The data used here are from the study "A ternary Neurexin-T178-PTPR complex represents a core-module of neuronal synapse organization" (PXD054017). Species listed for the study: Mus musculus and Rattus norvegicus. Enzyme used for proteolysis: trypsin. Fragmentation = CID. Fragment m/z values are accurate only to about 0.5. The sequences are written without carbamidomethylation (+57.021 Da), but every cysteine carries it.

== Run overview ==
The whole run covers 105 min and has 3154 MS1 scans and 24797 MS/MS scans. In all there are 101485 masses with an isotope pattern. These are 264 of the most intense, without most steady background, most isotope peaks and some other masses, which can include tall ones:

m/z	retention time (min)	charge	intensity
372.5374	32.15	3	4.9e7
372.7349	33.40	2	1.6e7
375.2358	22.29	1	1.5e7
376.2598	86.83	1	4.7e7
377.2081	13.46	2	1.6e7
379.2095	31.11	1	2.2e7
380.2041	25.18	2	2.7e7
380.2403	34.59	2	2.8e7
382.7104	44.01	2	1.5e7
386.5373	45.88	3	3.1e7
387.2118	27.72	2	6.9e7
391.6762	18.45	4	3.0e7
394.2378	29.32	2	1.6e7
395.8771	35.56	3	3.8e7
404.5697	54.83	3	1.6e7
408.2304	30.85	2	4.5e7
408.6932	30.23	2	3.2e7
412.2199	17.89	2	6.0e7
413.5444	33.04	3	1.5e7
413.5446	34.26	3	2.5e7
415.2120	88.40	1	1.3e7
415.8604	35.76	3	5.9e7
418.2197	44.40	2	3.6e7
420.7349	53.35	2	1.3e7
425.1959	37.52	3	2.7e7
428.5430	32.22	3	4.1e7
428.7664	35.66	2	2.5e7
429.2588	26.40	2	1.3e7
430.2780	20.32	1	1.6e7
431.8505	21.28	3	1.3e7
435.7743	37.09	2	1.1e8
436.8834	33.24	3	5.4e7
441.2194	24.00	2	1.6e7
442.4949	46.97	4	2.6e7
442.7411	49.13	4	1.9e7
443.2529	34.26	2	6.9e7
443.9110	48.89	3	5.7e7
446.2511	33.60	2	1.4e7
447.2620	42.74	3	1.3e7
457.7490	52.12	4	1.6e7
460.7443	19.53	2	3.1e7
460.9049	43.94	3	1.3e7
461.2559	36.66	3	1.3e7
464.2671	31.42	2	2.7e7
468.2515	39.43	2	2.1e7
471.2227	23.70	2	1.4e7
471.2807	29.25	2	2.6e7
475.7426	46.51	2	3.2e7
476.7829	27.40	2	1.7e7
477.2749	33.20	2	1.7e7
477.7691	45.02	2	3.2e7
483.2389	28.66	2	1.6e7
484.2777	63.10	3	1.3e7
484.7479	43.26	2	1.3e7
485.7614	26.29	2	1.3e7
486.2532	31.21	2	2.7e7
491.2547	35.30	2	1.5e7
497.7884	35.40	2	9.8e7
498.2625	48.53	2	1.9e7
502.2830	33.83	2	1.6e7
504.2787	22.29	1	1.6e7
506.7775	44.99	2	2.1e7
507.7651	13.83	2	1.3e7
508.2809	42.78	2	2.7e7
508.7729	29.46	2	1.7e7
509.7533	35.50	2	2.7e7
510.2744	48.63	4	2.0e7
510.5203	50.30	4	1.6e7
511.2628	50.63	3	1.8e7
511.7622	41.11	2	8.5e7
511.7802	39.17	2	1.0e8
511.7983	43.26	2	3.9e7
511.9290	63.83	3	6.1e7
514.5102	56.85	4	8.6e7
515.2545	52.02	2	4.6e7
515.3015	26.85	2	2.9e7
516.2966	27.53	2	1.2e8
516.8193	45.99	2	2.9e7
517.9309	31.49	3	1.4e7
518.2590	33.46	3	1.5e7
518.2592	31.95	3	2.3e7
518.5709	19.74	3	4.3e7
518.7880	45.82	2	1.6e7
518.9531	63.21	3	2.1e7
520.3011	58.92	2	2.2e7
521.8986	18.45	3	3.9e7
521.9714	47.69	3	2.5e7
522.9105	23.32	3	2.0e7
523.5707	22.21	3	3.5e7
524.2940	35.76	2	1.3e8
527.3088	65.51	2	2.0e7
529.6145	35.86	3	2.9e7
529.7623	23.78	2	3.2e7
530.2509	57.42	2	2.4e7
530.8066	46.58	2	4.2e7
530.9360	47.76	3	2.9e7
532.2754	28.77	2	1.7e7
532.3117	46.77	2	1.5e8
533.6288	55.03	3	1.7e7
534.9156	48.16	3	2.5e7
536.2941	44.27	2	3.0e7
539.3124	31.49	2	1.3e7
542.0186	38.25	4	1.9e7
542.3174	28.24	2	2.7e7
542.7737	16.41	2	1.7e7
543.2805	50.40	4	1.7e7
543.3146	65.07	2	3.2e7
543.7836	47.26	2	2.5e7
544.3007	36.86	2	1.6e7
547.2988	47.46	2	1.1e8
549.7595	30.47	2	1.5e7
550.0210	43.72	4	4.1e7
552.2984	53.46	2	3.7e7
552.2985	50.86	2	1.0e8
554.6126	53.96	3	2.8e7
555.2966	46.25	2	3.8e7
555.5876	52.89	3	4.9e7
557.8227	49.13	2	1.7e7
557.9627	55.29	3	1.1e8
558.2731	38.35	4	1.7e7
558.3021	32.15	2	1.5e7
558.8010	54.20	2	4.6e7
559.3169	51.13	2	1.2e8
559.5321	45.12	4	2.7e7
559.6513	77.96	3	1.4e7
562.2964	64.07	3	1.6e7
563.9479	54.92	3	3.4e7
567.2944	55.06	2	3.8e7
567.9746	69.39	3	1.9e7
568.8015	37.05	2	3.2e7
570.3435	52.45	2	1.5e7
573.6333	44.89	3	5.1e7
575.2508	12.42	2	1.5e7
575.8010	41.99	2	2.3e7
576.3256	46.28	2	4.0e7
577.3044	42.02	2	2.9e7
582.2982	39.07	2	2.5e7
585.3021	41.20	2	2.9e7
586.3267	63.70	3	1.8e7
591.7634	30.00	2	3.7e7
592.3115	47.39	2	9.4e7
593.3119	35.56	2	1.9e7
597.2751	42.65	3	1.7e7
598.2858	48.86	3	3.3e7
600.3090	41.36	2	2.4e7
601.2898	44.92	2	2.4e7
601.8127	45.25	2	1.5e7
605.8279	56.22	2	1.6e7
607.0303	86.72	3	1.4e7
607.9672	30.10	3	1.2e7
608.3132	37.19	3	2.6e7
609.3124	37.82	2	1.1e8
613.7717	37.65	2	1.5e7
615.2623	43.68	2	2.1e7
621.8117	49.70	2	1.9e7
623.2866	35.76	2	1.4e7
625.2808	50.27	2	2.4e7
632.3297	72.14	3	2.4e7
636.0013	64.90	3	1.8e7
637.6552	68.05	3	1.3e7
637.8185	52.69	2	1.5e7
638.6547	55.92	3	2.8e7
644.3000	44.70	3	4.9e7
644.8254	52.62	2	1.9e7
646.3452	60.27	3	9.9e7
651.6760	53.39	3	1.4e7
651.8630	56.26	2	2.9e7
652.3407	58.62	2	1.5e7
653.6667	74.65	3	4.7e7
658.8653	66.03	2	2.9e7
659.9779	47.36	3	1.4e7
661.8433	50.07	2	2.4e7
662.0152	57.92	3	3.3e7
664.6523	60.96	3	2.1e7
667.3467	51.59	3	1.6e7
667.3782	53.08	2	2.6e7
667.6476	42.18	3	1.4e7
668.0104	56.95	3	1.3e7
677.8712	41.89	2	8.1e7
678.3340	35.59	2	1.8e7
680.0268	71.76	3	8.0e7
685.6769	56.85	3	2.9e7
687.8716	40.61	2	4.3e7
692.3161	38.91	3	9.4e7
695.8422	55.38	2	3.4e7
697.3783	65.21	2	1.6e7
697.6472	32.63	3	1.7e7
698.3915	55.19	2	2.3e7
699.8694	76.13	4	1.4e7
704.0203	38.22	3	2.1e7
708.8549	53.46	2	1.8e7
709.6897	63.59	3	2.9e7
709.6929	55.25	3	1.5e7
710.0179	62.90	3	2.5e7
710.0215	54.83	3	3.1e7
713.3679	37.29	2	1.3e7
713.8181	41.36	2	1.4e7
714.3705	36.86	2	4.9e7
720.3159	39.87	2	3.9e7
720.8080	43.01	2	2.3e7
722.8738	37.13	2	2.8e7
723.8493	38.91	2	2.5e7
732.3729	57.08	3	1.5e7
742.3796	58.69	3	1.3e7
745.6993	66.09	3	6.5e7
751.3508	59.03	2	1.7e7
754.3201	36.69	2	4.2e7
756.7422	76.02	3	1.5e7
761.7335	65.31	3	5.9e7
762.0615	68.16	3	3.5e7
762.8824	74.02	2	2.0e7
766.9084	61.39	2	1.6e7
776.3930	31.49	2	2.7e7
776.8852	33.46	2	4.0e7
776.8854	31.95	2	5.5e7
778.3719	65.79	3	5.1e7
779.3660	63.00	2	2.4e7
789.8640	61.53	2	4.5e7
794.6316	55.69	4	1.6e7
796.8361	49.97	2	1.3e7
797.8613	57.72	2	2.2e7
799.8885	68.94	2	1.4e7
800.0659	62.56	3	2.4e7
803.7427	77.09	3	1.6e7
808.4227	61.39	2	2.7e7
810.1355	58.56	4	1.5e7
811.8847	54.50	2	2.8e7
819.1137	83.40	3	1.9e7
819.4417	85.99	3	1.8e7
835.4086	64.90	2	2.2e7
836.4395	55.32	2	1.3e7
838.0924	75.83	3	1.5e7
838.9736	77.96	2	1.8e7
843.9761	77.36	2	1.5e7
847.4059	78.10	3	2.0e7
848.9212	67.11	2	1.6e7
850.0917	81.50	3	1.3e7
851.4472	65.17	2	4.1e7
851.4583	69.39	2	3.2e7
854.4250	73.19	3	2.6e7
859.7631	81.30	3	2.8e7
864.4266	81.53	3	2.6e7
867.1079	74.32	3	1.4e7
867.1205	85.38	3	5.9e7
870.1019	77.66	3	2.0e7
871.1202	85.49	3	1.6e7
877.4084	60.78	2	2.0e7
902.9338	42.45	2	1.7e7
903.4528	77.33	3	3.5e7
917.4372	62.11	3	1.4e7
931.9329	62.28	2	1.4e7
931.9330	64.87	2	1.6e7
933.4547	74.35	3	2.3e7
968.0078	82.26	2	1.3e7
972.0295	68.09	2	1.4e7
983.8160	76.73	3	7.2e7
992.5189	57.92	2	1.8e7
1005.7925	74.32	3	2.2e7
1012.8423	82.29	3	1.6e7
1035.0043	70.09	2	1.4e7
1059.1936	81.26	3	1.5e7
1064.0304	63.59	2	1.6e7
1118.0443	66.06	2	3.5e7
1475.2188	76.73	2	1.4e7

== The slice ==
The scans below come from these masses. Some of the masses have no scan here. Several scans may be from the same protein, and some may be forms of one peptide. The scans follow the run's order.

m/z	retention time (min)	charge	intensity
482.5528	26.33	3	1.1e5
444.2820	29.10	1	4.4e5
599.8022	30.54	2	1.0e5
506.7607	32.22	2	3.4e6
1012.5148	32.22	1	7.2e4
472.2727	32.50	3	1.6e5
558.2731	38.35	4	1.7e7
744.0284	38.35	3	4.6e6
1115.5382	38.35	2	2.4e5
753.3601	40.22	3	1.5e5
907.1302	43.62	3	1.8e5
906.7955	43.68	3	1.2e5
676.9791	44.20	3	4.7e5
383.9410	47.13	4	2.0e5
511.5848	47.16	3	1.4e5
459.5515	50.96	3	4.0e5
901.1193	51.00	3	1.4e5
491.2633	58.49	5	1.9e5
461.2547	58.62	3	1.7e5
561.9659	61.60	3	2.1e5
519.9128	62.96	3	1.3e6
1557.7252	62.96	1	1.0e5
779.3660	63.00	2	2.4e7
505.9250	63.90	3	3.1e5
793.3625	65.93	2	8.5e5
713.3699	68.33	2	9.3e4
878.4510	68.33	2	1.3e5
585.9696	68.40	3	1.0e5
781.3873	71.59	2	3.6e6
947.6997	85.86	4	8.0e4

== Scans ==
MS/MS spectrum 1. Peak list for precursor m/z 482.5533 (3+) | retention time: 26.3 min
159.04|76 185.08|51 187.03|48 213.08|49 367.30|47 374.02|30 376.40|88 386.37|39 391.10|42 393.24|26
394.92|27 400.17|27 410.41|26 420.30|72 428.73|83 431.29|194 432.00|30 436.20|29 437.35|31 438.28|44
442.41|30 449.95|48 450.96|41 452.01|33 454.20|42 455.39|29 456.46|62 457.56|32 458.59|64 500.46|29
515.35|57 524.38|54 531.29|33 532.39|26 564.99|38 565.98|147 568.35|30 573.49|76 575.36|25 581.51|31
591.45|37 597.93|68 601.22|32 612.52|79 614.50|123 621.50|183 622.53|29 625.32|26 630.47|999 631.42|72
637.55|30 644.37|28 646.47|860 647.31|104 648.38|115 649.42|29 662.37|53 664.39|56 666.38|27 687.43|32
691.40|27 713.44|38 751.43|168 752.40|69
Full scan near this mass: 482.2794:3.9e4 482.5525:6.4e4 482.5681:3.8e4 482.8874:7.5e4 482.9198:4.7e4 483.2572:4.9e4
Labelled peaks: 568.35 is y6, 646.47 is y13(2+)
Likeliest peptide: GPPM(ox)MGAGYGHGAAR (prob. 55%) or GPPMM(ox)GAGYGHGAAR (prob. 45%)
Source protein: XK-related protein 6 (Xkr6, E9Q6C8)

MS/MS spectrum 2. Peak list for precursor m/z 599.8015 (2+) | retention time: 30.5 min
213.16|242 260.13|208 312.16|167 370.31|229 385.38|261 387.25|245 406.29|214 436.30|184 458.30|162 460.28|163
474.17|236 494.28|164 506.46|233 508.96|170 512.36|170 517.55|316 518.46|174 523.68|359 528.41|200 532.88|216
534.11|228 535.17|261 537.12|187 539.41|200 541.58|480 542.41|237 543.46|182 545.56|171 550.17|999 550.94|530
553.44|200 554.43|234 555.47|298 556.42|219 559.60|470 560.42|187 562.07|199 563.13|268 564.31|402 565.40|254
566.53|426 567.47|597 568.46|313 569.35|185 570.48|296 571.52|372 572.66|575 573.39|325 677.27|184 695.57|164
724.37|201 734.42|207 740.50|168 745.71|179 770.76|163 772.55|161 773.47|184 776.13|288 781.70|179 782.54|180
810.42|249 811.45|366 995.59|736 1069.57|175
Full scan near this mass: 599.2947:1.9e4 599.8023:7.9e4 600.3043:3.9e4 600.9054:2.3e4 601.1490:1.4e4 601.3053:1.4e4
Labelled peaks: nothing assigned
Likeliest peptide: unidentified

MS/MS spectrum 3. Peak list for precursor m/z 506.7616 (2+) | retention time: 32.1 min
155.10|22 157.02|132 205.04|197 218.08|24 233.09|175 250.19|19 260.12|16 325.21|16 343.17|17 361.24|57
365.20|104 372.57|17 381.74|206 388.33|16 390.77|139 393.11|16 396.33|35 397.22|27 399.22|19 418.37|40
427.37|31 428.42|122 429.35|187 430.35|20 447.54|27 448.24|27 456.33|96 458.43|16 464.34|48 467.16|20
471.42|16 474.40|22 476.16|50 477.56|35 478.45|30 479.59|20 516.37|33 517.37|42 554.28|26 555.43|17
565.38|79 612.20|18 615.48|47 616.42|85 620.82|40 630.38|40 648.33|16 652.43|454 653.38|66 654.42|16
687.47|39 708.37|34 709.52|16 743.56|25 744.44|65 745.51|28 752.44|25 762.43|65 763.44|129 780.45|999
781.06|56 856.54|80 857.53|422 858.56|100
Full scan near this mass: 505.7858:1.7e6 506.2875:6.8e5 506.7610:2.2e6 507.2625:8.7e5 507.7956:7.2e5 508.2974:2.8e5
Labelled peaks: 361.24 is y3 +TLK, 448.24 is y4 +S, 780.45 is y7 +NAF, 390.77 is y7(2+), 233.09 is b2 +MT, 565.38 is b5 +NAF, 652.43 is b6 +S, 762.43 is y7-H2O, 763.44 is y7-NH3, 381.74 is y7-H2O(2+), 205.04 is a2, 653.38 is b6 isotope
Likeliest peptide: MTNAFSTLK (prob. 95%)
Source protein: inorganic diphosphatase (Ppa1, A0A8I6AI23, Rattus norvegicus)

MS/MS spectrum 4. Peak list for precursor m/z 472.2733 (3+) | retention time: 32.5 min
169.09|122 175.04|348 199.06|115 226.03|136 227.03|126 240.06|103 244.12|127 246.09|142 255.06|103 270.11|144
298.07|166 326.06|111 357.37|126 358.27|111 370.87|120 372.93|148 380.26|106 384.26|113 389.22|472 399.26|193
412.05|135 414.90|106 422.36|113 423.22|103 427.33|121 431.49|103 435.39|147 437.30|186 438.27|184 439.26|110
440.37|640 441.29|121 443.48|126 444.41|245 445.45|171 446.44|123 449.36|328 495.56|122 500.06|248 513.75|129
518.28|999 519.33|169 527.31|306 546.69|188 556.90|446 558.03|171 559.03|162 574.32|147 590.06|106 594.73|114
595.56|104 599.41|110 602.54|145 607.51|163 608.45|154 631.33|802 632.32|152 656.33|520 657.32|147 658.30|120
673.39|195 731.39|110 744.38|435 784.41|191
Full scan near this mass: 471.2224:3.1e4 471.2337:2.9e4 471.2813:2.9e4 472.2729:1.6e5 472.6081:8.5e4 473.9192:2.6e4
Labelled peaks: 175.04 is y1 +R, 389.22 is y3 +LT, 518.28 is y4 +E, 631.33 is y5 +L, 380.26 is y6(2+) +K, 270.11 is b2 +RL, 399.26 is b3 +E, 527.31 is b4 +Q, 656.33 is b5 +E, 784.41 is b6 +K, 449.36 is b7(2+) +L, 513.75 is b8(2+) +E, 440.37 is b7-H2O(2+), 519.33 is y4 isotope, 632.32 is y5 isotope, 657.32 is b5 isotope
Likeliest peptide: RLEQEKLELTR (prob. 99%)
Source protein: Serine/threonine-protein kinase MRCK alpha (Cdc42bpa, Q3UU96)

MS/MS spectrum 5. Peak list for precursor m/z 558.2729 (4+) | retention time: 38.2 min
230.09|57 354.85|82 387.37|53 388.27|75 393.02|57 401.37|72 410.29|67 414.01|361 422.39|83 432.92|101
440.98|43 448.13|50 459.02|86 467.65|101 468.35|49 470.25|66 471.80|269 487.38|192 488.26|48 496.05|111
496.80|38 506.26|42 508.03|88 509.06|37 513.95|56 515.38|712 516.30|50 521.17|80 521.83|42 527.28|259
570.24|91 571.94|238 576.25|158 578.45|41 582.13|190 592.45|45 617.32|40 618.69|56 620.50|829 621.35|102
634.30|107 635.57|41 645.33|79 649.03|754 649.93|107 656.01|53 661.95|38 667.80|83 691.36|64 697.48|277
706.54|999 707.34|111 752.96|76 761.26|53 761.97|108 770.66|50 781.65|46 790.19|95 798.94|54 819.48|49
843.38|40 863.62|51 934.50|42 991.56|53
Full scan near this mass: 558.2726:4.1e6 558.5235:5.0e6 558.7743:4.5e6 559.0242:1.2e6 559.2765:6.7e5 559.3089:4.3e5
Labelled peaks: 388.27 is y4, 843.38 is y8, 422.39 is y8(2+), 515.38 is y10(2+) +SV, 571.94 is y11(2+) +I, 620.50 is y12(2+) +P, 414.01 is y12(3+), 649.03 is y13(2+) +G, 770.66 is y15(2+) +QD, 798.94 is y16(2+) +G, 582.13 is y17(3+) +F, 667.80 is y19(3+) +EQ, 487.38 is b4, 634.30 is b5 +F, 691.36 is b6 +G, 819.48 is b7 +Q, 934.50 is b8 +D, 467.65 is b8(2+), 991.56 is b9 +G, 697.48 is y14-H2O(2+), 470.25 is b4-NH3, 617.32 is b5-NH3, 706.54 is y14(2+) or y7, 488.26 is b4 isotope
Likeliest peptide: TKEQFGQDGPISVHCSAGVGR (prob. 99%)
Source protein: Receptor-type tyrosine-protein phosphatase delta (Ptprd, Q64487) (or a close relative)

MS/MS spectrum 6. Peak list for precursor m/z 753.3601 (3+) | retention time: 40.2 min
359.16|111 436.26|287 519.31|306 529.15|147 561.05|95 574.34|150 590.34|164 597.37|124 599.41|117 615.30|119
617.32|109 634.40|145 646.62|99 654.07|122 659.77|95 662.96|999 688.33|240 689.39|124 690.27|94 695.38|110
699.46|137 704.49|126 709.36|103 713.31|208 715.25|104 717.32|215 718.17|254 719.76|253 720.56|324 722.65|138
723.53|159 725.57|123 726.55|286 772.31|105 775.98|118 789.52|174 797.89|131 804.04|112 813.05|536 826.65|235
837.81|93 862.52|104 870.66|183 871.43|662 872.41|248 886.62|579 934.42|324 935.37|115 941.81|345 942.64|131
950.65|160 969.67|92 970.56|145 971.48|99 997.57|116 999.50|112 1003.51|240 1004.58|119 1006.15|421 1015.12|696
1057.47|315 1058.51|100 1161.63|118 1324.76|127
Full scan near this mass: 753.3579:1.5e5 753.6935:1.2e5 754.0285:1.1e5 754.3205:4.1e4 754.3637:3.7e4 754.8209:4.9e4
Relative to scan 5, this peptide measures about 28.00 Da heavier. Recurring here: scan 5's b8. Moved by the same mass, divided by the ion's charge: that scan's y8 to 871.43, y10(2+) to 529.15, y13(2+) to 662.96, y16(2+) to 813.05.
Labelled peaks: 574.34 is y6, 871.43 is y8 +HC, 970.56 is y9 +V, 1057.47 is y10 +S, 529.15 is y10(2+), 1324.76 is y13 +GPI, 662.96 is y13(2+), 720.56 is y14(2+) +D, 813.05 is y16(2+) +GQ, 886.62 is y17(2+) +F, 950.65 is y18(2+) +Q, 1015.12 is y19(2+) +E, 359.16 is b3 +TKE, 934.42 is b8, 717.32 is y7-NH3, 617.32 is b5-NH3, 634.40 is b5 or y12(2+), 872.41 is y8 isotope, 935.37 is b8 isotope, 971.48 is y9 isotope, 1058.51 is y10 isotope
Likeliest peptide: TKEQFGQDGPISVHCS(fo)AGVGR (prob. 80%) or something unlisted (prob. 20%)
Source protein: Receptor-type tyrosine-protein phosphatase delta (Ptprd, Q64487) (or a close relative), if the peptide is right

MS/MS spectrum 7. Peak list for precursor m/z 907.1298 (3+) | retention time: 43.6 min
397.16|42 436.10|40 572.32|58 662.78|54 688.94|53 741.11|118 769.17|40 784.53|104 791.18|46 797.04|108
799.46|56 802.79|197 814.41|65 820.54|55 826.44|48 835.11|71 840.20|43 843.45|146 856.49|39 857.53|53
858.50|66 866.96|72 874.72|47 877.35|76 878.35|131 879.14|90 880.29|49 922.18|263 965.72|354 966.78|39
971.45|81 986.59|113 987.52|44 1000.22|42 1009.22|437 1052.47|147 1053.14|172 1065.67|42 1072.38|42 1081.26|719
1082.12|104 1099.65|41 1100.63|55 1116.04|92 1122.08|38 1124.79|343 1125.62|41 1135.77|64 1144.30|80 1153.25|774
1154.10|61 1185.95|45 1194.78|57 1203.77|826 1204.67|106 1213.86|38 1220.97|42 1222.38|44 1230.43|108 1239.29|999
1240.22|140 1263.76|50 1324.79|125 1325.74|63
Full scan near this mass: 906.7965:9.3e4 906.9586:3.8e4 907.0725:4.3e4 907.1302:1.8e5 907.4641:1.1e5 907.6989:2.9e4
Labelled peaks: 572.32 is y5, 986.59 is y9, 1099.65 is y10 +L, 1324.79 is y12 +PQ, 741.11 is y13(2+) +R, 835.11 is y15(2+) +TS, 878.35 is y16(2+) +S, 922.18 is y17(2+) +S, 965.72 is y18(2+) +S, 1009.22 is y19(2+) +S, 1052.47 is y20(2+) +S, 1081.26 is y21(2+) +G, 1124.79 is y22(2+) +S, 1153.25 is y23(2+) +G, 1203.77 is y24(2+) +T, 1239.29 is y25(2+) +A, 866.96 is b18(2+), 1144.30 is y23-H2O(2+), 1230.43 is y25-H2O(2+), 397.16 is b4-NH3, 784.53 is y14(2+) or y7-H2O, 802.79 is y24(3+) or y7, 987.52 is y9 isotope, 1325.74 is y12 isotope
Likeliest peptide: QLATGSGSSSSSTSRPQLSPTEINAVR picked at isotope +1 (prob. 99%)
Source protein: Isoform 2 of Nucleolar protein 4 (Nol4, P60954-2) (or a close relative)

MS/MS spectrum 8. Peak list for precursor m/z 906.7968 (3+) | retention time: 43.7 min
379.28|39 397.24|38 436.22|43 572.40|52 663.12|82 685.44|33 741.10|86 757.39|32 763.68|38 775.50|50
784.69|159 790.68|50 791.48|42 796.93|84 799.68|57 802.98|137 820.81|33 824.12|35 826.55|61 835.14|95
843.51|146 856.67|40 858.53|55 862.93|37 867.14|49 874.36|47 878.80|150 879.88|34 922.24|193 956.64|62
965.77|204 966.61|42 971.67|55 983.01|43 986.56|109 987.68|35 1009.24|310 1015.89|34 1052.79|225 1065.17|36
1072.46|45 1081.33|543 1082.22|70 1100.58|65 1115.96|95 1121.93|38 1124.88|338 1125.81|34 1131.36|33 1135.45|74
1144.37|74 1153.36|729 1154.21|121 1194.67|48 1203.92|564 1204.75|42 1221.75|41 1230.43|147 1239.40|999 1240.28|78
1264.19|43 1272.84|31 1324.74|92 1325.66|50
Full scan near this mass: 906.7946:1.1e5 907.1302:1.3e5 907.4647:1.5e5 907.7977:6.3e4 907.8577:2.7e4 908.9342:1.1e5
Labelled peaks: 572.40 is y5, 986.56 is y9, 1324.74 is y12 +PQL, 663.12 is y12(2+), 741.10 is y13(2+) +R, 784.69 is y14(2+) +S, 835.14 is y15(2+) +T, 878.80 is y16(2+) +S, 922.24 is y17(2+) +S, 965.77 is y18(2+) +S, 1009.24 is y19(2+) +S, 1052.79 is y20(2+) +S, 1081.33 is y21(2+) +G, 1124.88 is y22(2+) +S, 1153.36 is y23(2+) +G, 1203.92 is y24(2+) +T, 802.98 is y24(3+), 1239.40 is y25(2+) +A, 867.14 is b18(2+), 1272.84 is b26(2+), 796.93 is y24-H2O(3+), 397.24 is b4-NH3, 1115.96 is y22-H2O(2+) or y22-NH3(2+), 1230.43 is y25-H2O(2+) or y25-NH3(2+), 987.68 is y9 isotope, 1325.66 is y12 isotope
Likeliest peptide: QLATGSGSSSSSTSRPQLSPTEINAVR (prob. 99%)
Source protein: Isoform 2 of Nucleolar protein 4 (Nol4, P60954-2) (or a close relative)

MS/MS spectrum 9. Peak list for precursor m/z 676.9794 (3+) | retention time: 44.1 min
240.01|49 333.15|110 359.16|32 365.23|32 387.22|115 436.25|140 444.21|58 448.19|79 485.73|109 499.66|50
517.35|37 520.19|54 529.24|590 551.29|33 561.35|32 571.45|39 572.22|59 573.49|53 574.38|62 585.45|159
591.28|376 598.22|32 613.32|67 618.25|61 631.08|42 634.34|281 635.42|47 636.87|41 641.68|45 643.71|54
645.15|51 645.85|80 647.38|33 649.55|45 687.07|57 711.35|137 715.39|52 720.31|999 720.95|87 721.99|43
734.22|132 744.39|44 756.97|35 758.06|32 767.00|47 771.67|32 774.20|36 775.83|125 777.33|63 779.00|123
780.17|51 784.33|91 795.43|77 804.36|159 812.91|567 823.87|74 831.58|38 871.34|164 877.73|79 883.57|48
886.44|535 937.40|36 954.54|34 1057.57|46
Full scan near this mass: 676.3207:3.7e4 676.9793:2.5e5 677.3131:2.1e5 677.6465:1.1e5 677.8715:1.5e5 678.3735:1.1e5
Labelled peaks: 574.38 is y6, 734.22 is y7 +C, 871.34 is y8 +H, 485.73 is y9(2+) +V, 1057.57 is y10 +S, 529.24 is y10(2+), 720.31 is y14(2+), 784.33 is y15(2+) +Q, 812.91 is y16(2+) +G, 886.44 is y17(2+) +F, 591.28 is y17(3+), 711.35 is y14-H2O(2+), 387.22 is b3-H2O, 444.21 is b4-H2O, 572.22 is b5-H2O, 744.39 is b7-H2O, 436.25 is y8(2+) or y13-H2O(3+), 585.45 is y17-H2O(3+) or y11(2+), 634.34 is y12(2+) or y18(3+), 775.83 is y15-NH3(2+) or y15-H2O(2+), 804.36 is y16-NH3(2+) or y16-H2O(2+)
Likeliest peptide: EQFGQDGPISVHCS(fo)AGVGR (prob. 55%) or something unlisted (prob. 45%)
Source protein: Receptor-type tyrosine-protein phosphatase delta (Ptprd, Q64487) (or a close relative), if the peptide is right

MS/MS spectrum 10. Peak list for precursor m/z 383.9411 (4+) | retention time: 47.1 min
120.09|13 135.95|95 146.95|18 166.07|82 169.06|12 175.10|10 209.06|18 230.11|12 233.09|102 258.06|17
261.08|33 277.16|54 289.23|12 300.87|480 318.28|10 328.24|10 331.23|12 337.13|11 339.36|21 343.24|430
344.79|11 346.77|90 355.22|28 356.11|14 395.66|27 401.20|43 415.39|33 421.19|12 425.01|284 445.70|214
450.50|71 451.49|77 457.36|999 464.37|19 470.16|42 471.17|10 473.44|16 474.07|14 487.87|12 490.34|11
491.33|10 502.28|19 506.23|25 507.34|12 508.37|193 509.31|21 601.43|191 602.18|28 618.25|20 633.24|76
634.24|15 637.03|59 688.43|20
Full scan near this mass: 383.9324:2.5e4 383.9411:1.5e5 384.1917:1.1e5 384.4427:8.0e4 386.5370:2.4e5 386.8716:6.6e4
Labelled peaks: 166.07 is y2(2+) +RR, 346.77 is y5(2+) +FVD, 415.39 is y6(2+) +H, 300.87 is y7(3+) +A, 508.37 is y8(2+) +D, 339.36 is y8(3+), 601.43 is y9(2+) +W, 637.03 is y10(2+) +A, 425.01 is y10(3+), 457.36 is y11(3+) +P, 261.08 is b2 +YP, 633.24 is b5 +AWD, 233.09 is a2, 135.95 is immonium Y, 634.24 is b5 isotope
Likeliest peptide: YPAWDAHFVDRR (prob. 99%)
Source protein: XK-related protein 6 (Xkr6, E9Q6C8)

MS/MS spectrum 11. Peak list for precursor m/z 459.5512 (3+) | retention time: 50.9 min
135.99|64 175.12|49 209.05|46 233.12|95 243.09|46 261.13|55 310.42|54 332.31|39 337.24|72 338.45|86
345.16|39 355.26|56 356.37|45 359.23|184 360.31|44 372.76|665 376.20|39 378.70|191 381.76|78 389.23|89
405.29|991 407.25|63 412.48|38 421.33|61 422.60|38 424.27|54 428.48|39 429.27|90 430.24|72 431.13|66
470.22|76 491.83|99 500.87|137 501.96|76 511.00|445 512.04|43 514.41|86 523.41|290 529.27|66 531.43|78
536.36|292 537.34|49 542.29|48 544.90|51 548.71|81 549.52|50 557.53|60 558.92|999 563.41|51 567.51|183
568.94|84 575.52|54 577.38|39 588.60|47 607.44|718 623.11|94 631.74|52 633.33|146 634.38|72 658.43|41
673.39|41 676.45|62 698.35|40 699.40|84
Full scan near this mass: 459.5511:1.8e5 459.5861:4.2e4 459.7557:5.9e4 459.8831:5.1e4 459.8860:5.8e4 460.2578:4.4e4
Relative to scan 10, this peptide measures about 156.10 Da lighter. Shared peaks include that scan's b2 and b5. Shifted by that mass, divided by the ion's charge: scan 10's y9(2+) to 523.41 (y8(2+) here), y10(2+) to 558.92 (y9(2+) here), y11(3+) to 405.29 (y10(3+) here).
Labelled peaks: 175.12 is y1 +R, 389.23 is y3 +VD, 536.36 is y4 +F, 673.39 is y5 +H, 372.76 is y6(2+) +A, 523.41 is y8(2+) +WD, 558.92 is y9(2+) +A, 607.44 is y10(2+) +P, 405.29 is y10(3+), 261.13 is b2 +YP, 332.31 is b3 +A, 633.33 is b5 +WD, 514.41 is y8-H2O(2+), 233.12 is a2, 537.34 is y4 isotope, 634.38 is b5 isotope
Likeliest peptide: YPAWDAHFVDR (prob. 99%)
Source protein: XK-related protein 6 (Xkr6, E9Q6C8)

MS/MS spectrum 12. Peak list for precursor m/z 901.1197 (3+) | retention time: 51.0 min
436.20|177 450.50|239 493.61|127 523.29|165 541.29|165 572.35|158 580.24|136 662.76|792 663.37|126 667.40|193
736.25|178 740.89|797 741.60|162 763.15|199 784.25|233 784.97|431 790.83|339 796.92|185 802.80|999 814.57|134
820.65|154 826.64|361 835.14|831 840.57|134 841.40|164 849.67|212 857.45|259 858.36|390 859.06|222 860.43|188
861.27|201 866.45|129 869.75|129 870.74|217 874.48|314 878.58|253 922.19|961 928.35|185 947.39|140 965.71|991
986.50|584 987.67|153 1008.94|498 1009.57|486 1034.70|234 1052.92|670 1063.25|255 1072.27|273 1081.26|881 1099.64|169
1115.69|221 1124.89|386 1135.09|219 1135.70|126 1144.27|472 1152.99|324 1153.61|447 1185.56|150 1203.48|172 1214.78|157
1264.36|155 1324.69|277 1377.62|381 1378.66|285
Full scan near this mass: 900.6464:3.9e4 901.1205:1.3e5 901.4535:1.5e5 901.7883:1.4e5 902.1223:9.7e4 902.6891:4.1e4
Against scan 8, this peptide measures about 17.03 Da lighter. Shared peaks include that scan's y16(2+), y17(2+), y18(2+), y19(2+), y20(2+), y21(2+), y22(2+) and y23(2+). Shifted by that mass, divided by the ion's charge: that scan's b18(2+) to 858.36, b26(2+) to 1264.36.
Labelled peaks: 572.35 is y5, 450.50 is y8(2+) +PTE, 986.50 is y9 +S, 1099.64 is y10 +L, 1324.69 is y12 +PQ, 740.89 is y13(2+) +R, 835.14 is y15(2+) +TS, 878.58 is y16(2+) +S, 922.19 is y17(2+) +S, 965.71 is y18(2+) +S, 1008.94 is y19(2+) +S, 1052.92 is y20(2+) +S, 1081.26 is y21(2+) +G, 1124.89 is y22(2+) +S, 1152.99 is y23(2+) +G, 826.64 is y25(3+) +AT, 541.29 is b6, 1377.62 is b15, 858.36 is b18(2+) +PQL, 1214.78 is b25(2+), 1264.36 is b26(2+) +V, 436.20 is b5-H2O, 841.40 is b10-H2O, 928.35 is b11-H2O, 523.29 is b6-H2O or y14(3+), 580.24 is b7-H2O or y16-H2O(3+), 1203.48 is y24(2+) or b14-H2O, 987.67 is y9 isotope, 1378.66 is b15 isotope
Likeliest peptide: (pyro)-QLATGSGSSSSSTSRPQLSPTEINAVR (prob. 99%)
Source protein: Isoform 2 of Nucleolar protein 4 (Nol4, P60954-2) (or a close relative)

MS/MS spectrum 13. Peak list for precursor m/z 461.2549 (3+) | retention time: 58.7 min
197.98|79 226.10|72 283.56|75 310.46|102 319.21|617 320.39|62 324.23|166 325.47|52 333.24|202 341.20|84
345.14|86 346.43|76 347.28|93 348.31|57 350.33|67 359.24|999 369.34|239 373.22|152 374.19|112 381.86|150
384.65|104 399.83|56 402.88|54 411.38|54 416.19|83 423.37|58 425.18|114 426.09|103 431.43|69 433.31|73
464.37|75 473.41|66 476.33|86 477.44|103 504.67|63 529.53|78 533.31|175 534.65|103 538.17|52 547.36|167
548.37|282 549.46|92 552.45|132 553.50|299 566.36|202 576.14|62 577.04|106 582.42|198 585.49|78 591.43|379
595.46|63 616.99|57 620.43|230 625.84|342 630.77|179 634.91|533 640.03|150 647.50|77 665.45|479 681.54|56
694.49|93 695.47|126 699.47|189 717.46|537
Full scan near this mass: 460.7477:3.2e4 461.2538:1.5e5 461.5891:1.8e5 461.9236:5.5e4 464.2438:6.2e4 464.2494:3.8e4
Labelled peaks: 333.24 is y2 +WK, 533.31 is y4 +SL, 620.43 is y5 +S, 717.46 is y6 +P, 359.24 is y6(2+), 591.43 is y10(2+), 634.91 is y11(2+) +S, 566.36 is b5, 665.45 is b6 +V, 381.86 is b7(2+) +P, 433.31 is b4-H2O, 548.37 is b5-H2O, 324.23 is b6-H2O(2+), 549.46 is b5-H2O isotope
Likeliest peptide: LSIHDVPSSLWK (prob. 99%)
Source protein: Netrin receptor UNC5A (Unc5a, Q8K1S4)

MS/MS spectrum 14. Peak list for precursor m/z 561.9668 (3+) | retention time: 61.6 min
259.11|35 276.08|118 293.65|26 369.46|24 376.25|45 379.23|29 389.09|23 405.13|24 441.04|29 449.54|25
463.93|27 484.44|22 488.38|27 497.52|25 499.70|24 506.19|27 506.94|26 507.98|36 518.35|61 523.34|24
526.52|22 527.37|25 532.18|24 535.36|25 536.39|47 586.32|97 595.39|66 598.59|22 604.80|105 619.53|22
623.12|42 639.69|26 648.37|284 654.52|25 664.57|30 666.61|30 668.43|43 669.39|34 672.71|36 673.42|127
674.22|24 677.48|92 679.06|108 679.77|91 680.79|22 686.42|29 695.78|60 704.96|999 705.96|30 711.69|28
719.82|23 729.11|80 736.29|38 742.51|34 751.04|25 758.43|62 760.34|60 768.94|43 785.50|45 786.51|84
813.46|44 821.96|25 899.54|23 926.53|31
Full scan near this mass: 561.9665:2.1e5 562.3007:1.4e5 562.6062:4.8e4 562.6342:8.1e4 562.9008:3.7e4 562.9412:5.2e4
Labelled peaks: 376.25 is y4, 586.32 is y6 +PL, 673.42 is y7 +S, 786.51 is y8 +L, 899.54 is y9 +L, 604.80 is y12(2+) +N(deam)GH, 704.96 is y14(2+) +LS, 768.94 is y15(2+) +Q, 276.08 is b2 +FQ, 785.50 is b7, 648.37 is b6 or y13(2+), 674.22 is y7 isotope
Likeliest peptide: FQLSN(deam)GHLLSPLGSGR (prob. 80%) or something unlisted (prob. 20%)
Source protein: Netrin receptor UNC5A (Unc5a, Q8K1S4), if the peptide is right

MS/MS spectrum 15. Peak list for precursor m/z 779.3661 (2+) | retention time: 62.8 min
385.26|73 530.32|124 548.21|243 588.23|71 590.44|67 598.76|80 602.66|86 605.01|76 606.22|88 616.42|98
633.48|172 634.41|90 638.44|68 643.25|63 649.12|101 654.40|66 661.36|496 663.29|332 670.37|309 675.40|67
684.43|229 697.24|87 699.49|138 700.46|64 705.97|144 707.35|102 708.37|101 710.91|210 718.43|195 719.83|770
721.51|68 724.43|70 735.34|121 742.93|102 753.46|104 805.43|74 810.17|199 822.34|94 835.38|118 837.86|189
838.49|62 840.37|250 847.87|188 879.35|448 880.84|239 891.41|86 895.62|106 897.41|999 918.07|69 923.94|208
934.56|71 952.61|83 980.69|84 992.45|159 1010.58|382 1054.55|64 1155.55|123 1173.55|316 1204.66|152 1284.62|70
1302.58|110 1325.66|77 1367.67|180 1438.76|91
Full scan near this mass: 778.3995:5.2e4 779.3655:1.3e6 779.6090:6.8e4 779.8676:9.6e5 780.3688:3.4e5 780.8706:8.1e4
Labelled peaks: 606.22 is y5, 753.46 is y6 +F, 840.37 is y7 +S, 897.41 is y8 +G, 1010.58 is y9 +L, 1173.55 is y10 +Y, 1302.58 is y11 +E, 385.26 is b4, 548.21 is b5 +Y, 661.36 is b6 +L, 718.43 is b7 +G, 805.43 is b8 +S, 952.61 is b9 +F, 1204.66 is b11 +DH, 1367.67 is b12 +Y, 684.43 is b12(2+), 1438.76 is b13 +A, 719.83 is b13(2+), 588.23 is y5-H2O, 735.34 is y6-H2O, 822.34 is y7-H2O, 992.45 is y9-H2O, 1155.55 is y10-H2O, 1284.62 is y11-H2O, 699.49 is y12-H2O(2+), 530.32 is b5-H2O, 934.56 is b9-H2O, 633.48 is a6
Likeliest peptide: AALEYLGSFDHYAT (prob. 99%)
Source protein: Receptor-type tyrosine-protein phosphatase delta (Ptprd, Q64487) (or a close relative)

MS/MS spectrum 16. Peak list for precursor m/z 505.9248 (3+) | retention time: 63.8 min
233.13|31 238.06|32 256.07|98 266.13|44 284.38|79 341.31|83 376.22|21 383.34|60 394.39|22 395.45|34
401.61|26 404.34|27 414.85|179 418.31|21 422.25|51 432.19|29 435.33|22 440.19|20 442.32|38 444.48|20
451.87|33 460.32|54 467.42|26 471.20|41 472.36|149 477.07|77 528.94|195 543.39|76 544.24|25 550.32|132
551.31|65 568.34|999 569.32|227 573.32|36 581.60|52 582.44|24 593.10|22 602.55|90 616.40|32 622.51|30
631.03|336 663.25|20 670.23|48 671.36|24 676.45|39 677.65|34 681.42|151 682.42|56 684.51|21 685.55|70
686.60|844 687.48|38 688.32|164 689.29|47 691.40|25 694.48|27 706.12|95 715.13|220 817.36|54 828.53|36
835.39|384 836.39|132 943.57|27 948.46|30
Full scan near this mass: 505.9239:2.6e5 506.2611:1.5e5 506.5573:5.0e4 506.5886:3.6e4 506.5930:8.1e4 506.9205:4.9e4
Labelled peaks: 383.34 is y3 +VHK, 568.34 is y5 +GQ, 681.42 is y6 +I, 341.31 is y6(2+), 828.53 is y7 +F, 414.85 is y7(2+), 943.57 is y8 +D, 472.36 is y8(2+), 528.94 is y9(2+) +I, 602.55 is y10(2+) +F, 631.03 is y11(2+) +G, 686.60 is y12(2+) +E(-h2o), 715.13 is y13(2+) +G, 256.07 is b3 +SGE(-h2o), 460.32 is b5 +GF, 573.32 is b6 +I, 688.32 is b7 +D, 835.39 is b8 +F, 948.46 is b9 +I, 550.32 is y5-H2O, 706.12 is y13-H2O(2+), 238.06 is b3-H2O, 817.36 is b8-H2O, 569.32 is y5 isotope, 682.42 is y6 isotope, 689.29 is b7 isotope, 836.39 is b8 isotope
Likeliest peptide: SGE(-h2o)GFIDFIGQVHK (prob. 85%) or something unlisted (prob. 15%)
Source protein: Receptor-type tyrosine-protein phosphatase delta (Ptprd, Q64487) (or a close relative)

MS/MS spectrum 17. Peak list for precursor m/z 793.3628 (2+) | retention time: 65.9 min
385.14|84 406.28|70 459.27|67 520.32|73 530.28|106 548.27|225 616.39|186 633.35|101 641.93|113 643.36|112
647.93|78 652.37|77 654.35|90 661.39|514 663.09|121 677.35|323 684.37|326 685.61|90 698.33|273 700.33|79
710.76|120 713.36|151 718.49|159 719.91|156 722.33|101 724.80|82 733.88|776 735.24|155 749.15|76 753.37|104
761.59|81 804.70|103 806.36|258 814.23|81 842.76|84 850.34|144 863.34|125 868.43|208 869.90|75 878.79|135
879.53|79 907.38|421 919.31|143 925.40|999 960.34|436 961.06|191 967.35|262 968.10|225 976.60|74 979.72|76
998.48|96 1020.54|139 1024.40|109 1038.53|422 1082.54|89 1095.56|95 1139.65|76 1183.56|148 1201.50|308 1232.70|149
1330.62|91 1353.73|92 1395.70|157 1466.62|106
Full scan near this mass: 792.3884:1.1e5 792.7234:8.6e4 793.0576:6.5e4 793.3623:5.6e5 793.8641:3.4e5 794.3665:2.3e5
Relative to scan 15, this peptide measures about 27.99 Da heavier. Shared peaks include that scan's b4, b5, b6, b7 and y6. Shifted by that mass, divided by the ion's charge: scan 15's b11 to 1232.70, b12 to 1395.70, b12(2+) to 698.33, b13 to 1466.62, b13(2+) to 733.88.
Labelled peaks: 753.37 is y6, 868.43 is y7 +S(fo), 925.40 is y8 +G, 1038.53 is y9 +L, 1201.50 is y10 +Y, 1330.62 is y11 +E, 722.33 is y12(2+) +L, 385.14 is b4, 548.27 is b5 +Y, 661.39 is b6 +L, 718.49 is b7 +G, 1095.56 is b10 +S(fo)FD, 1232.70 is b11 +H, 1395.70 is b12 +Y, 698.33 is b12(2+), 1466.62 is b13 +A, 733.88 is b13(2+), 1020.54 is y9-H2O, 1183.56 is y10-H2O, 749.15 is y13-H2O(2+), 530.28 is b5-H2O, 643.36 is b6-H2O, 700.33 is b7-H2O, 520.32 is a5, 633.35 is a6
Likeliest peptide: AALEYLGS(fo)FDHYAT (prob. 90%)
Source protein: Receptor-type tyrosine-protein phosphatase delta (Ptprd, Q64487) (or a close relative)

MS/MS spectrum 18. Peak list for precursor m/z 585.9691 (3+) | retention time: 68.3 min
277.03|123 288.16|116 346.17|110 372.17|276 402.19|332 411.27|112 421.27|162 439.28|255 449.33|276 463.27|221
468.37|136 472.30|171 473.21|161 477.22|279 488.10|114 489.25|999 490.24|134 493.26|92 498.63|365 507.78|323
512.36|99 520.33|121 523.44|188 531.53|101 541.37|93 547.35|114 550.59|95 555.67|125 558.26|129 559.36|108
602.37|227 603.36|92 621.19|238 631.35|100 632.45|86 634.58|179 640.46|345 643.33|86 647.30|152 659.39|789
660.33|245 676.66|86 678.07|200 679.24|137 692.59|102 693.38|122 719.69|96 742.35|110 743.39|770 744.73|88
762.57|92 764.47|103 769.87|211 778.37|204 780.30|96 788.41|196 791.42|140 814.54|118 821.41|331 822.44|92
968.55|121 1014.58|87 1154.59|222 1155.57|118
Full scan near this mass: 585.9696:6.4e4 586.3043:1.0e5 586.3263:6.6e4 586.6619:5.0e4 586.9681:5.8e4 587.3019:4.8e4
Labelled peaks: 288.16 is y2 +LR, 402.19 is y3 +N, 489.25 is y4 +S, 602.37 is y5 +L, 659.39 is y6 +G, 788.41 is y7 +E, 468.37 is y8(2+) +F, 640.46 is y12(2+), 778.37 is y14(2+) +YI, 477.22 is b4, 693.38 is b6 +SE, 821.41 is b8 +GA, 411.27 is b8(2+), 968.55 is b9 +F, 1154.59 is b11 +EG, 634.58 is b12(2+) +L, 678.07 is b13(2+) +S, 791.42 is b15(2+) +NL, 346.17 is b3-H2O, 490.24 is y4 isotope, 603.36 is y5 isotope, 660.33 is y6 isotope, 822.44 is b8 isotope, 1155.57 is b11 isotope
Likeliest peptide: LSYISEGAFEGLSNLR (prob. 99%)
Source protein: Leucine-rich repeat-containing protein 4C (Lrrc4c, Q8C031)

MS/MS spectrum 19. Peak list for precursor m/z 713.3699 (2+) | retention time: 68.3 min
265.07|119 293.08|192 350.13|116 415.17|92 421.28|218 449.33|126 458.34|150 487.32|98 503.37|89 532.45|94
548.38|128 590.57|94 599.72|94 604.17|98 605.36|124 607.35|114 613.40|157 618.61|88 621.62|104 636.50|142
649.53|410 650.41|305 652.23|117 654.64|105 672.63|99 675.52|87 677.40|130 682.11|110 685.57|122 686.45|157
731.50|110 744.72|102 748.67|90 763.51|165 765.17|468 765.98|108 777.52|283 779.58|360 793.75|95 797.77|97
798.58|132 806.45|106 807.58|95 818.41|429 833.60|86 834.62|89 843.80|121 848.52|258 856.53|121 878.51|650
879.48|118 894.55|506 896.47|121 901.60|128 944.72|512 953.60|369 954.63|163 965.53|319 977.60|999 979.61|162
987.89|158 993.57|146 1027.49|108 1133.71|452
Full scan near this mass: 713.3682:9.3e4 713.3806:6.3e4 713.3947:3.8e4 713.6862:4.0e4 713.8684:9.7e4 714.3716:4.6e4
Labelled peaks: 503.37 is y4, 650.41 is y5 +F, 763.51 is y6 +I, 878.51 is y7 +D, 977.60 is y8 +V, 1133.71 is y10 +GV, 293.08 is b2 +YE, 350.13 is b3 +G, 449.33 is b4 +V, 548.38 is b5 +V, 421.28 is a4, 879.48 is y7 isotope
Likeliest peptide: YEGVVDIFQT(fo)VK (prob. 85%) or something unlisted (prob. 15%)
Source protein: Receptor-type tyrosine-protein phosphatase delta (Ptprd, Q64487) (or a close relative)

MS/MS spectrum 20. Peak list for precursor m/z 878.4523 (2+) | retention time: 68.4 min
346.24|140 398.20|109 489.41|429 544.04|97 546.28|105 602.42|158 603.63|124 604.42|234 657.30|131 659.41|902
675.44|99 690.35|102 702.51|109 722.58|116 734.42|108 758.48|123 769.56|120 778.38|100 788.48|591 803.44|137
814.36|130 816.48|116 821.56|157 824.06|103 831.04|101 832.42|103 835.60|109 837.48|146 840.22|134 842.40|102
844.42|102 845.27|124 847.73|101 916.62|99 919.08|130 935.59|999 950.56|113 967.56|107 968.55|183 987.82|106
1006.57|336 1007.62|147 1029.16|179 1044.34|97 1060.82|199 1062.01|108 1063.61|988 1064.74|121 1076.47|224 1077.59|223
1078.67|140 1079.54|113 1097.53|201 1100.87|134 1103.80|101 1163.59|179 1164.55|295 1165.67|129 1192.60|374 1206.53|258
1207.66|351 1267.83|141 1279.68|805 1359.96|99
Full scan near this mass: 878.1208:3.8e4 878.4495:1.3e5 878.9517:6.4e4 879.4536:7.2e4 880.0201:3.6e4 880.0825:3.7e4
Same neutral mass as scan 18, in a different charge state and at about the same time. Shared peaks include scan 18's b8, b9, y4, y5, y6 and y7.
Labelled peaks: 489.41 is y4, 602.42 is y5 +L, 659.41 is y6 +G, 788.48 is y7 +E, 935.59 is y8 +F, 1006.57 is y9 +A, 1063.61 is y10 +G, 1192.60 is y11 +E, 1279.68 is y12 +S, 821.56 is b8, 968.55 is b9 +F, 1097.53 is b10 +E, 346.24 is b3-H2O, 546.28 is b5-H2O, 675.44 is b6-H2O, 803.44 is b8-H2O, 950.56 is b9-H2O, 1007.62 is y9 isotope, 1064.74 is y10 isotope
Likeliest peptide: LSYISEGAFEGLSNLR (prob. 99%)
Source protein: Leucine-rich repeat-containing protein 4C (Lrrc4c, Q8C031)

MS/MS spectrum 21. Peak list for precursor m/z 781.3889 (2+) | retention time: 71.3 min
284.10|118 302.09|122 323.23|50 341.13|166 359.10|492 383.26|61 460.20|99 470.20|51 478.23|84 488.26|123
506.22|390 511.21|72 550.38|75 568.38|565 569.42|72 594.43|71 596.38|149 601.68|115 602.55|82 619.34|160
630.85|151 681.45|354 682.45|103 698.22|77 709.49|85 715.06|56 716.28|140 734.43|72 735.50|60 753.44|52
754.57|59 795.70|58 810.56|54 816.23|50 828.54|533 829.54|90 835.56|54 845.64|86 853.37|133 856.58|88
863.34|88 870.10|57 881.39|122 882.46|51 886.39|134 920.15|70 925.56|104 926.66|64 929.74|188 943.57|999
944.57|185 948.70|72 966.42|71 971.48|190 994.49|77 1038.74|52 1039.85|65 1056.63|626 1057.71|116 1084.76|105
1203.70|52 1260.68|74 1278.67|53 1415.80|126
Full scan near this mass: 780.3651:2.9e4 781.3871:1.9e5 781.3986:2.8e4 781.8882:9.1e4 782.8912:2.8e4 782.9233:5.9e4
Relative to scan 16, this peptide measures about 46.01 Da heavier. Shared peaks include scan 16's y3, y5, y6, y7, y8 and y11(2+). Moved by the same mass: scan 16's b3 to 302.09, b5 to 506.22, b6 to 619.34, b7 to 734.43, b8 to 881.39.
Labelled peaks: 383.26 is y3 +VHK, 511.21 is y4 +Q, 568.38 is y5 +G, 681.45 is y6 +I, 828.54 is y7 +F, 943.57 is y8 +D, 1056.63 is y9 +I, 1203.70 is y10 +F, 630.85 is y11(2+) +G, 302.09 is b3 +(fo)-SGE, 359.10 is b4 +G, 506.22 is b5 +F, 619.34 is b6 +I, 734.43 is b7 +D, 881.39 is b8 +F, 994.49 is b9 +I, 1278.67 is b12 +GQV, 1415.80 is b13 +H, 550.38 is y5-H2O, 810.56 is y7-H2O, 925.56 is y8-H2O, 1038.74 is y9-H2O, 284.10 is b3-H2O, 341.13 is b4-H2O, 488.26 is b5-H2O, 716.28 is b7-H2O, 863.34 is b8-H2O, 478.23 is a5, 853.37 is a8, 966.42 is a9, 569.42 is y5 isotope, 682.45 is y6 isotope, 829.54 is y7 isotope, 882.46 is b8 isotope, 926.66 is y8-H2O isotope, 944.57 is y8 isotope, 1057.71 is y9 isotope
Likeliest peptide: (fo)-SGEGFIDFIGQVHK (prob. 75%) or S(fo)GEGFIDFIGQVHK (prob. 10%) or something unlisted (prob. 15%)
Source protein: Receptor-type tyrosine-protein phosphatase delta (Ptprd, Q64487) (or a close relative)

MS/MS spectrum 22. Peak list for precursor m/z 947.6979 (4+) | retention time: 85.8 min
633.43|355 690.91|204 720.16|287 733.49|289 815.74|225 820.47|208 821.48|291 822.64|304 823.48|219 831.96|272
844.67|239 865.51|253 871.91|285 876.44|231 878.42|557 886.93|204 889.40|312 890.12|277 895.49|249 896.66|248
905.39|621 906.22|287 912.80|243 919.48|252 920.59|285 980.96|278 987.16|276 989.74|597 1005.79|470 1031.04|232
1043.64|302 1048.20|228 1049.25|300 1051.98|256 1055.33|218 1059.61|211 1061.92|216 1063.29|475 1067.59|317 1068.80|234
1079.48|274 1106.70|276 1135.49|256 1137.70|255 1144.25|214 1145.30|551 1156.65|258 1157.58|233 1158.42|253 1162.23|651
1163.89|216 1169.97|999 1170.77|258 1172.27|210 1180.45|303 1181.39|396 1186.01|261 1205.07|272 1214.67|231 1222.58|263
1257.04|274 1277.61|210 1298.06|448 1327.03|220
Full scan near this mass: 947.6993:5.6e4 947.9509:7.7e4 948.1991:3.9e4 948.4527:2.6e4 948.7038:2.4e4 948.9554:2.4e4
Labelled peaks: 633.43 is y6, 821.48 is y8 +TS, 878.42 is y9 +G, 1135.49 is y12 +SGL, 831.96 is y17(2+), 905.39 is y18(2+) +F, 1005.79 is y20(2+) +LS, 1079.48 is y21(2+) +F, 1172.27 is y23(2+) +GE, 1222.58 is y24(2+) +T, 1067.59 is b9, 1180.45 is b10 +L, 889.40 is b15(2+), 989.74 is b17(2+) +LS, 1063.29 is b18(2+) +F
Likeliest peptide: KVDEYTDTDLYTGEFLSFADDLLSGLGTSCVAAGR picked at isotope +1 (prob. 90%)
Source protein: Astrotactin-2 (Astn2, Q80Z10)

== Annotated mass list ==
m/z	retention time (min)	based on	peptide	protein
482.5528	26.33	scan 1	GPPM(ox)MGAGYGHGAAR (site uncertain)	Xkr6
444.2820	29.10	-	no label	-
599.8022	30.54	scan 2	no label	-
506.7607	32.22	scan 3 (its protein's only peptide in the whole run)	MTNAFSTLK	Ppa1 (rests on one peptide)
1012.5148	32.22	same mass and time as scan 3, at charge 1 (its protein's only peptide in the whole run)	MTNAFSTLK	Ppa1 (rests on one peptide)
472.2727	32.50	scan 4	RLEQEKLELTR	Cdc42bpa
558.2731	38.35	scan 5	TKEQFGQDGPISVHCSAGVGR	Ptprd (or a close relative)
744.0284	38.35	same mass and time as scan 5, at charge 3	TKEQFGQDGPISVHCSAGVGR	Ptprd (or a close relative)
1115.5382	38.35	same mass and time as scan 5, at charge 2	TKEQFGQDGPISVHCSAGVGR	Ptprd (or a close relative)
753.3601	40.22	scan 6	TKEQFGQDGPISVHCS(fo)AGVGR (uncertain)	Ptprd (or a close relative), if the peptide is right
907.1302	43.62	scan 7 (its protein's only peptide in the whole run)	QLATGSGSSSSSTSRPQLSPTEINAVR picked at isotope +1	Nol4 (or a close relative) (rests on one peptide)
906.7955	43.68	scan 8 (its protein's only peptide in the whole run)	QLATGSGSSSSSTSRPQLSPTEINAVR	Nol4 (or a close relative) (rests on one peptide)
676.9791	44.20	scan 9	EQFGQDGPISVHCS(fo)AGVGR (uncertain)	Ptprd (or a close relative), if the peptide is right
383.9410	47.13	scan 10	YPAWDAHFVDRR	Xkr6
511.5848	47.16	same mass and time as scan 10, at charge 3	YPAWDAHFVDRR	Xkr6
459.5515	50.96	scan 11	YPAWDAHFVDR	Xkr6
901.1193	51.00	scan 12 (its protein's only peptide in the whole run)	(pyro)-QLATGSGSSSSSTSRPQLSPTEINAVR	Nol4 (or a close relative) (rests on one peptide)
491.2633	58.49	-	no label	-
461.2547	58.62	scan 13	LSIHDVPSSLWK	Unc5a
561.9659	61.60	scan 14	FQLSN(deam)GHLLSPLGSGR (uncertain)	Unc5a, if the peptide is right
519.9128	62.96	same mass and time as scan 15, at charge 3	AALEYLGSFDHYAT	Ptprd (or a close relative)
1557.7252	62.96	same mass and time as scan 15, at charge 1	AALEYLGSFDHYAT	Ptprd (or a close relative)
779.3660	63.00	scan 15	AALEYLGSFDHYAT	Ptprd (or a close relative)
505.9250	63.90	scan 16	SGE(-h2o)GFIDFIGQVHK	Ptprd (or a close relative)
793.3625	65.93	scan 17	AALEYLGS(fo)FDHYAT	Ptprd (or a close relative)
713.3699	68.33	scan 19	YEGVVDIFQT(fo)VK	Ptprd (or a close relative)
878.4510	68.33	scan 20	LSYISEGAFEGLSNLR	Lrrc4c
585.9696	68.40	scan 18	LSYISEGAFEGLSNLR	Lrrc4c
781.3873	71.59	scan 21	(fo)-SGEGFIDFIGQVHK (site uncertain)	Ptprd (or a close relative)
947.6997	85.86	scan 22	KVDEYTDTDLYTGEFLSFADDLLSGLGTSCVAAGR picked at isotope +1	Astn2

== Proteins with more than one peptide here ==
- Scans 1, 10 and 11: 3 peptides of XK-related protein 6 (Xkr6, E9Q6C8). These scans cover residues 200-214 and 591-602 of its 638 residues.
- Scans 5, 15, 16, 17, 19 and 21: 4 peptides of Receptor-type tyrosine-protein phosphatase delta (Ptprd, Q64487). These scans cover residues 1816-1850, 1866-1877 and 1899-1912 of its 1912 residues. Each could also come from a close relative. Scans 6 and 9 may belong here too.